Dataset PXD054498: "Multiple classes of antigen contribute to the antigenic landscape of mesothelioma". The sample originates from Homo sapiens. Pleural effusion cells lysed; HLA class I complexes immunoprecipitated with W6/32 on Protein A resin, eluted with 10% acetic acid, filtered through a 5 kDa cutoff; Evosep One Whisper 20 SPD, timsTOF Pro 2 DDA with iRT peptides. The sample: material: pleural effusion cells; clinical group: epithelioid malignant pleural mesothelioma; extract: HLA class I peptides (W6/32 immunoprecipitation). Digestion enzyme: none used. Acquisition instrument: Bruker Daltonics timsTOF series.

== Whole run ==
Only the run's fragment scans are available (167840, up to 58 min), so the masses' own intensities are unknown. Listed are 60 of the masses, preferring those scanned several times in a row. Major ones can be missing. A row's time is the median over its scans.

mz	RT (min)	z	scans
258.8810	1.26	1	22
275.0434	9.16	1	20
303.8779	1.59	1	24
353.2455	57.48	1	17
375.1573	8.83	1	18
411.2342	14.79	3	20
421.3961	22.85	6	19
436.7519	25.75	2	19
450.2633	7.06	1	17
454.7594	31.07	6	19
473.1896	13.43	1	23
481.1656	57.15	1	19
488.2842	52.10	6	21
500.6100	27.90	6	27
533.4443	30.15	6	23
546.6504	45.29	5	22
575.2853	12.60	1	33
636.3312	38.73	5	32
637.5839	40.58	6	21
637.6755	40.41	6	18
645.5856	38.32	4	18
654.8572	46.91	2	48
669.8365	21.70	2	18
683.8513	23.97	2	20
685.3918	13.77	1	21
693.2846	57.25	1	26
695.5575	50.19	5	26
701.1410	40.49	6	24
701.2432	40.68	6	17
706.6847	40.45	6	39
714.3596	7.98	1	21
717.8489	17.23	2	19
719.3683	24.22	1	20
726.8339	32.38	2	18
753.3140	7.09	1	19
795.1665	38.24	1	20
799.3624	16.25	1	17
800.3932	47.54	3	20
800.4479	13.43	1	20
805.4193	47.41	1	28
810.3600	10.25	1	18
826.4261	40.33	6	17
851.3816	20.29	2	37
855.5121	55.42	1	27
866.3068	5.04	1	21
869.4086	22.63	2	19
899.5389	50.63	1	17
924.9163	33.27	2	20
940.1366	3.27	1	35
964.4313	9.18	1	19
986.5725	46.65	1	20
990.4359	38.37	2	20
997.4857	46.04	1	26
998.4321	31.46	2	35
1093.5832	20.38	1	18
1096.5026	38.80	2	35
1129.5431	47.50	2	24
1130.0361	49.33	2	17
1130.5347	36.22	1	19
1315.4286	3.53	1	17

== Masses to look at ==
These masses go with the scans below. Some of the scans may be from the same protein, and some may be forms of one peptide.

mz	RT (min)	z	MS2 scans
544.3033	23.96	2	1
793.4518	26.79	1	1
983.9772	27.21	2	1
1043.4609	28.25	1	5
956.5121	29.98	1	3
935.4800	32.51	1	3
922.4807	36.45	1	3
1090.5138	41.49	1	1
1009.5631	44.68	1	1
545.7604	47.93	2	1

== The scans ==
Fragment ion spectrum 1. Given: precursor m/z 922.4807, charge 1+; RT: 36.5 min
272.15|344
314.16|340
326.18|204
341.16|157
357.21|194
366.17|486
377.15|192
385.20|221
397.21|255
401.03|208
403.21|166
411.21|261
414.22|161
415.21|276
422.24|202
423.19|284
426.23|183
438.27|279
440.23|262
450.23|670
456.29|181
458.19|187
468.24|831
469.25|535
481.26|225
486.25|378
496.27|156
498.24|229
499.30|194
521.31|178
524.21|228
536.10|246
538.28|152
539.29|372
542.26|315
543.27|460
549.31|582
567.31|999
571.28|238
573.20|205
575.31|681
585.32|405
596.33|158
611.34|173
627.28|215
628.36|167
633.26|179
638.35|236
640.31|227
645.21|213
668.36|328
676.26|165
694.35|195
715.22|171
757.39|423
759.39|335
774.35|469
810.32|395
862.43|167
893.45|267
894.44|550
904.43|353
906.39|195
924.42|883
Ions assigned: 538.28 = y5 | 314.16 = b3 | 385.20 = b4 | 486.25 = b5 | 585.32 = b6 | 757.39 = b8 | 468.24 = b5-H2O | 567.31 = b6-H2O | 638.35 = b7-H2O | 357.21 = a4 | 904.43 = p-H2O | 272.15 = internal-ATV | 469.25 = b5-H2O isotope
ID: ELAATVATF
Estimated confidence: 99%

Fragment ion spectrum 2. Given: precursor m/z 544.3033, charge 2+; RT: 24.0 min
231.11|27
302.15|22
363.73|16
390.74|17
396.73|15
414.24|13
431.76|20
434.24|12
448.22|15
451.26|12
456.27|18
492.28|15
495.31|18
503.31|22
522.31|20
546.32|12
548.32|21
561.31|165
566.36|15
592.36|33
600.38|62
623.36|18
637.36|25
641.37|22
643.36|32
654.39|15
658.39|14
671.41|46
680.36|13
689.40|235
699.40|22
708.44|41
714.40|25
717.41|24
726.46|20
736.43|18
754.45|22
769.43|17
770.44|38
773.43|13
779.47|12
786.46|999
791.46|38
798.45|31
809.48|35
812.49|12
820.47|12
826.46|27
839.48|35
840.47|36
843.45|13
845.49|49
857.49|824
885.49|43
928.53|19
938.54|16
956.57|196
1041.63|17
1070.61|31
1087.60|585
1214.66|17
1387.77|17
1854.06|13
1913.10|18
Ions assigned: 448.22 = y3 | 561.31 = y4 | 689.40 = y5 | 786.46 = y6 | 857.49 = y7 | 956.57 = y8 | 231.11 = b2 | 302.15 = b3 | 671.41 = y5-H2O | 769.43 = y6-NH3 | 839.48 = y7-H2O | 840.47 = y7-NH3 | 938.54 = y8-H2O | 623.36 = b6-NH3 | 779.47 = b7-NH3 | 1087.60 = p
ID: MVAPKLRSW
Estimated confidence: 99%

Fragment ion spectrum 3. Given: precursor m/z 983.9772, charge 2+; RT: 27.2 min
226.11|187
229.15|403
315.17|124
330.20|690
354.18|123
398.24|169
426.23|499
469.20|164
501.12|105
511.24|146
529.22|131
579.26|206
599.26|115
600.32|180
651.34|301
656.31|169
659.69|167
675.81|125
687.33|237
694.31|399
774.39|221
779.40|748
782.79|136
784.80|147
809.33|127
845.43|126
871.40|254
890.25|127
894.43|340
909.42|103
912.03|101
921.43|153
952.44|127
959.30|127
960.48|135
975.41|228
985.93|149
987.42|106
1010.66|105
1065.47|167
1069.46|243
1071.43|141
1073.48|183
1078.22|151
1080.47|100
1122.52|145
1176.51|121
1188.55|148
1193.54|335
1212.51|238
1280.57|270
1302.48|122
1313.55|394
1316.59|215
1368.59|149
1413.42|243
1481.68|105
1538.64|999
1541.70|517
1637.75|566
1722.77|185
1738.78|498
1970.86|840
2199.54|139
Ions assigned: 229.15 = y2 | 330.20 = y3 | 600.32 = y7 | 774.39 = y9 | 845.43 = y10 | 1073.48 = y14 | 1188.55 = y15 | 1316.59 = y16 | 1541.70 = y18 | 426.23 = b4 | 651.34 = b6 | 779.40 = b7 | 894.43 = b8 | 1065.47 = b11 | 1122.52 = b12 | 1193.54 = b13 | 1280.57 = b14 | 1481.68 = b17 | 1538.64 = b18 | 1637.75 = b19 | 1738.78 = b20 | 1176.51 = b13-NH3 | 398.24 = a4 | 226.11 = internal-PQ | 315.17 = internal-GGVT | 469.20 = internal-PQQD | 694.31 = internal-PQPQQD
ID: SLPQPQQDGGGGASSGGGVTPL
Estimated confidence: 99%

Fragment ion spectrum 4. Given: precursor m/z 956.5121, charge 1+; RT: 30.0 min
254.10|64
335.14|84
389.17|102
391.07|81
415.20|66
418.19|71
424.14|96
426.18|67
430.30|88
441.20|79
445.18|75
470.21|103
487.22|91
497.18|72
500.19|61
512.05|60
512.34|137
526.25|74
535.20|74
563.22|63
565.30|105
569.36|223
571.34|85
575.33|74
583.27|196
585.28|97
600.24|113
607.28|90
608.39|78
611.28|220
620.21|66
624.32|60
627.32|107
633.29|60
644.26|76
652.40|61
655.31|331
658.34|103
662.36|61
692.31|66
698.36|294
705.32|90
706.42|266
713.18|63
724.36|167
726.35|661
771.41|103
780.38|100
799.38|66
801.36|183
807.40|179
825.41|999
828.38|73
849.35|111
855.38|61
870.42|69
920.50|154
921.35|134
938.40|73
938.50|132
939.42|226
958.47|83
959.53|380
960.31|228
Ions assigned: 512.34 = y5 | 569.36 = y6 | 706.42 = y7 | 445.18 = b4 | 655.31 = b6 | 726.35 = b7 | 825.41 = b8 | 807.40 = b8-H2O | 627.32 = a6 | 698.36 = a7 | 938.50 = p-H2O
ID: YSHGPIAVL
Estimated confidence: 99%

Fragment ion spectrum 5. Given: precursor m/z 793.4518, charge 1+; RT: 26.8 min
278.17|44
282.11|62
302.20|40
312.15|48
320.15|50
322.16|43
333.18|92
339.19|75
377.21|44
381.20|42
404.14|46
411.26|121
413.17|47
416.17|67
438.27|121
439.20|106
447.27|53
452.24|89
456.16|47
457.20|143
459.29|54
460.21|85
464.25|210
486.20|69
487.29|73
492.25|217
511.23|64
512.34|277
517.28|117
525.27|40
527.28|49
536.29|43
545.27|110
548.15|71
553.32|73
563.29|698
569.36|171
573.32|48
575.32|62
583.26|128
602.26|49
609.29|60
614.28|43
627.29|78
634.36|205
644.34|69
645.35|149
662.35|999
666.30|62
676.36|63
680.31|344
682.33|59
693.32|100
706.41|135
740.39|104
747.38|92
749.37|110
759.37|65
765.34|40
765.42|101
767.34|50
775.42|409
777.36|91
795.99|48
Against scan 4, the neutral mass is about 163.06 Da lighter. Recurring here: that scan's y5, y6 and y7. Shifted by that mass: that scan's b4 to 282.11 (b3 here), b6 to 492.25 (b5 here), b7 to 563.29 (b6 here), b8 to 662.35 (b7 here).
Ions assigned: 302.20 = y3 | 512.34 = y5 | 569.36 = y6 | 706.41 = y7 | 282.11 = b3 | 492.25 = b5 | 563.29 = b6 | 662.35 = b7 | 545.27 = b6-H2O | 644.34 = b7-H2O | 464.25 = a5 | 634.36 = a7 | 775.42 = p-H2O
ID: SHGPIAVL
Estimated confidence: 99%

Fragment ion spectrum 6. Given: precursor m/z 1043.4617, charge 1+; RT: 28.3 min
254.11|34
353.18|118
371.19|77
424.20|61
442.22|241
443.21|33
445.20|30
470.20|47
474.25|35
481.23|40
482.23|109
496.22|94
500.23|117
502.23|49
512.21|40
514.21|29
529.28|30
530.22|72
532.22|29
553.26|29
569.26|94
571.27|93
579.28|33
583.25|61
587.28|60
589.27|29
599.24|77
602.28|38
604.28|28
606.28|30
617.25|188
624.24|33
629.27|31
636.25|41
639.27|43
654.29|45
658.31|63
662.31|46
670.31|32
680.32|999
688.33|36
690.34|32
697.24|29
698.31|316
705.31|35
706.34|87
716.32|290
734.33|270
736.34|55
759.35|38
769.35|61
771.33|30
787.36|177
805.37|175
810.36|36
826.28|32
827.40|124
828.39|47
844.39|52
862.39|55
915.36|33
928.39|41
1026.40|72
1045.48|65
Ions assigned: 680.32 = y7 | 827.40 = y8 | 734.33 = b7 | 805.37 = b8 | 862.39 = b9 | 662.31 = y7-H2O | 530.22 = b5-H2O | 617.25 = b6-H2O | 716.32 = b7-H2O | 787.36 = b8-H2O | 844.39 = b9-H2O | 706.34 = a7 | 371.19 = internal-PSSV | 442.22 = internal-PSSVA | 828.39 = y8 isotope
ID: ESFPSSVAGY
Estimated confidence: 99%

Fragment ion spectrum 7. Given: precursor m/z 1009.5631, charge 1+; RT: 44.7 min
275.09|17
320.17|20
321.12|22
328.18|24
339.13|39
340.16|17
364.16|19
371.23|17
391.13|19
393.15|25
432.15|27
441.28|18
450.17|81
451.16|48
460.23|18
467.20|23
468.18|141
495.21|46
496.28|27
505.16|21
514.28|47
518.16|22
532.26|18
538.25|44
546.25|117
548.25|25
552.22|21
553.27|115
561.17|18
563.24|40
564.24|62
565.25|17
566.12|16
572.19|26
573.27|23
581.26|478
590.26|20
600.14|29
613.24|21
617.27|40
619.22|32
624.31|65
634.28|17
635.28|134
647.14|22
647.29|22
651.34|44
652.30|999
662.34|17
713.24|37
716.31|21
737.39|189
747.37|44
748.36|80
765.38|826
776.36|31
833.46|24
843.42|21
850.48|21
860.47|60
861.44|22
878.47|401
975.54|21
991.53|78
Ions assigned: 339.13 = b3 | 468.18 = b4 | 581.26 = b5 | 652.30 = b6 | 765.38 = b7 | 878.47 = b8 | 450.17 = b4-H2O | 451.16 = b4-NH3 | 563.24 = b5-H2O | 564.24 = b5-NH3 | 634.28 = b6-H2O | 635.28 = b6-NH3 | 747.37 = b7-H2O | 748.36 = b7-NH3 | 861.44 = b8-NH3 | 553.27 = a5 | 624.31 = a6 | 737.39 = a7 | 565.25 = b5-NH3 isotope
ID: NHSELAILL
Estimated confidence: 99%

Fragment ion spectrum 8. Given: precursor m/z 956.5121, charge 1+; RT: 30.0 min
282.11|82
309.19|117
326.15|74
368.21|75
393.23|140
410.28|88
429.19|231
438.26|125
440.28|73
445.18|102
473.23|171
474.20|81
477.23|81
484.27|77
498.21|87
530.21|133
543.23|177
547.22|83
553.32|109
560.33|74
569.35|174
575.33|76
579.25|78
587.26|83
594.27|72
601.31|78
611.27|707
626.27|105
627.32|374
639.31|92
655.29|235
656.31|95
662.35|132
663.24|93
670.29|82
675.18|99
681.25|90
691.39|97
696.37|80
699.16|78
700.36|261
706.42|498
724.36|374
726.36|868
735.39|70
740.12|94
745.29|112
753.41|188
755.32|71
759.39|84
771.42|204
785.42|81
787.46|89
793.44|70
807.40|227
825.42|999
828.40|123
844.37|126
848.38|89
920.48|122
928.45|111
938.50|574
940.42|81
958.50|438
The same precursor as scan 4 and at about the same time. The peaks in common include scan 4's b4, b7, b8, y6 and y7.
Ions assigned: 569.35 = y6 | 706.42 = y7 | 793.44 = y8 | 445.18 = b4 | 655.29 = b6 | 726.36 = b7 | 825.42 = b8 | 807.40 = b8-H2O | 627.32 = a6 | 938.50 = p-H2O
ID: YSHGPIAVL
Estimated confidence: 99%

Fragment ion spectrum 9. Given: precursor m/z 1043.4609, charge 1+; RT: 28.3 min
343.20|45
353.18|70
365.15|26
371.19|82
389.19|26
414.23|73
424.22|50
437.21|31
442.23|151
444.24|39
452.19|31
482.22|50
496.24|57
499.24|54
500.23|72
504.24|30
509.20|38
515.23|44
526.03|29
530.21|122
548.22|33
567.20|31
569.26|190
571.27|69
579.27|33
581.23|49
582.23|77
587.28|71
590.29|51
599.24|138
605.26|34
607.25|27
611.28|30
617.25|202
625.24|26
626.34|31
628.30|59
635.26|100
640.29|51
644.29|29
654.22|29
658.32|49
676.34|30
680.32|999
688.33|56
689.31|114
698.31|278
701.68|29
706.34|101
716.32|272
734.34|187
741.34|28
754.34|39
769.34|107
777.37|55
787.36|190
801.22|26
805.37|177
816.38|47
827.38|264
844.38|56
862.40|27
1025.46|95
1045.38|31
Same precursor as scan 6 and at about the same time. The peaks in common include that scan's b7, b8, b9, y7 and y8.
Ions assigned: 496.24 = y5 | 680.32 = y7 | 827.38 = y8 | 548.22 = b5 | 635.26 = b6 | 734.34 = b7 | 805.37 = b8 | 862.40 = b9 | 530.21 = b5-H2O | 617.25 = b6-H2O | 716.32 = b7-H2O | 787.36 = b8-H2O | 844.38 = b9-H2O | 706.34 = a7 | 777.37 = a8 | 1025.46 = p-H2O | 371.19 = internal-PSSV | 442.23 = internal-PSSVA | 499.24 = internal-PSSVAG
ID: ESFPSSVAGY
Estimated confidence: 99%

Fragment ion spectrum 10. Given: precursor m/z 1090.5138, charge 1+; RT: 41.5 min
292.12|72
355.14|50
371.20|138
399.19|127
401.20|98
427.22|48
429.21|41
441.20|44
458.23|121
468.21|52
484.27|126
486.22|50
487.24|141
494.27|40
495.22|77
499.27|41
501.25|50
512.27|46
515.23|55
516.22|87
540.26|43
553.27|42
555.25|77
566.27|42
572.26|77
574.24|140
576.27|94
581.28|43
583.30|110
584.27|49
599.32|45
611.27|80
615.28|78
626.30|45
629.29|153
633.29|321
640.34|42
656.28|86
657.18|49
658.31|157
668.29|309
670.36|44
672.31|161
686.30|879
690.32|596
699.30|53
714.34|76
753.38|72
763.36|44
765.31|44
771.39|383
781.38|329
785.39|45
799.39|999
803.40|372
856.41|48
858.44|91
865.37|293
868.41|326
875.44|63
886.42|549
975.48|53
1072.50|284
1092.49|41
Ions assigned: 576.27 = y6 | 633.29 = y7 | 690.32 = y8 | 803.40 = y9 | 975.48 = y11 | 401.20 = b4 | 515.23 = b6 | 572.26 = b7 | 629.29 = b8 | 686.30 = b9 | 799.39 = b10 | 886.42 = b11 | 615.28 = y7-H2O | 672.31 = y8-H2O | 785.39 = y9-H2O | 856.41 = y10-H2O | 611.27 = b8-H2O | 668.29 = b9-H2O | 781.38 = b10-H2O | 868.41 = b11-H2O | 487.24 = a6 | 658.31 = a9 | 771.39 = a10 | 1072.50 = p-H2O
ID: DTALGGGGGLSW
Estimated confidence: 99%

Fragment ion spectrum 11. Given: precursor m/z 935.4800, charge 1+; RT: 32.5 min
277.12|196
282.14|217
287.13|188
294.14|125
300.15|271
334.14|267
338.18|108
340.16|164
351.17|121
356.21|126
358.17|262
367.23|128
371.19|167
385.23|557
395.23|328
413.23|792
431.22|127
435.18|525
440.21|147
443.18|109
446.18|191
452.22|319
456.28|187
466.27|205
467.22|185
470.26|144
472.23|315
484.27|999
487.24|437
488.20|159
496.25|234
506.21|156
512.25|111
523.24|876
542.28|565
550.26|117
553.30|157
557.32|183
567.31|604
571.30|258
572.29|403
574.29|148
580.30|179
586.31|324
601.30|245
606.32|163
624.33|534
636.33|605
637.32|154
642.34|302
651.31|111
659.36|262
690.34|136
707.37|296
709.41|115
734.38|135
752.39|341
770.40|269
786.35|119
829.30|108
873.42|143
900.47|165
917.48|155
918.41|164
Ions assigned: 294.14 = y2 | 351.17 = y3 | 452.22 = y4 | 523.24 = y5 | 636.33 = y6 | 707.37 = y7 | 300.15 = b3 | 413.23 = b4 | 484.27 = b5 | 642.34 = b7 | 770.40 = b8 | 435.18 = y4-NH3 | 506.21 = y5-NH3 | 690.34 = y7-NH3 | 395.23 = b4-H2O | 466.27 = b5-H2O | 567.31 = b6-H2O | 624.33 = b7-H2O | 752.39 = b8-H2O | 456.28 = a5 | 917.48 = p-H2O | 918.41 = p-NH3 | 287.13 = internal-TGQ | 358.17 = internal-ATGQ
ID: EVALATGQF
Estimated confidence: 99%

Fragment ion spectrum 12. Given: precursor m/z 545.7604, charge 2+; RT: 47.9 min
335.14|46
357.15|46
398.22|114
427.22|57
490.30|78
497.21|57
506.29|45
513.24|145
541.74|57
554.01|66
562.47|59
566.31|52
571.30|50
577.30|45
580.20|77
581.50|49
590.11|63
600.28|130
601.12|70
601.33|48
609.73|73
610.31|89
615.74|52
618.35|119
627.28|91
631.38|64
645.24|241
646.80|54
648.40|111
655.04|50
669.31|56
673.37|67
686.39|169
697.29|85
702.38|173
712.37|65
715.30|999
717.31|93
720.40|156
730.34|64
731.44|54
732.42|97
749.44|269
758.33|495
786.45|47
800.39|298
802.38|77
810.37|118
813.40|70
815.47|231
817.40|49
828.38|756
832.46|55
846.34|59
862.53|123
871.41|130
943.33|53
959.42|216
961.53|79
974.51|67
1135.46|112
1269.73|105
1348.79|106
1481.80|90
Ions assigned: 398.22 = b3 | 513.24 = b4 | 715.30 = b6 | 828.38 = b7 | 959.42 = b8 | 697.29 = b6-H2O | 810.37 = b7-H2O | 800.39 = a7
ID: FHLDSDLML
Estimated confidence: 99%

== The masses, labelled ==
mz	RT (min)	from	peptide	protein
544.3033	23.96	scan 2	MVAPKLRSW	HHATL
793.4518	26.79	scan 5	SHGPIAVL	CDK13
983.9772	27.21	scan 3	SLPQPQQDGGGGASSGGGVTPL	CDK13
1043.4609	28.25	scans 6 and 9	ESFPSSVAGY	CDK13
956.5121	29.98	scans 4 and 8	YSHGPIAVL	CDK13
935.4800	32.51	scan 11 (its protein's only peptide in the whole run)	EVALATGQF	TFDP2 (rests on one peptide)
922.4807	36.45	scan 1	ELAATVATF	HHATL
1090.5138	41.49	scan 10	DTALGGGGGLSW	CDK13
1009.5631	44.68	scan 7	NHSELAILL	CDK13
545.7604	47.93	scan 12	FHLDSDLML	TBC1D23

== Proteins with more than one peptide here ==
- Scans 1 and 2: 2 peptides of Protein-cysteine N-palmitoyltransferase HHAT-like protein (HHATL, Q9HCP6). These scans cover residues 92-100 and 365-373 of its 504 residues.
- Scans 3, 4, 5, 6, 7, 8, 9 and 10: 6 peptides of Cyclin-dependent kinase 13 (CDK13, Q14004). These scans cover residues 6-17, 122-143, 1088-1096, 1398-1407 and 1429-1437 of its 1512 residues.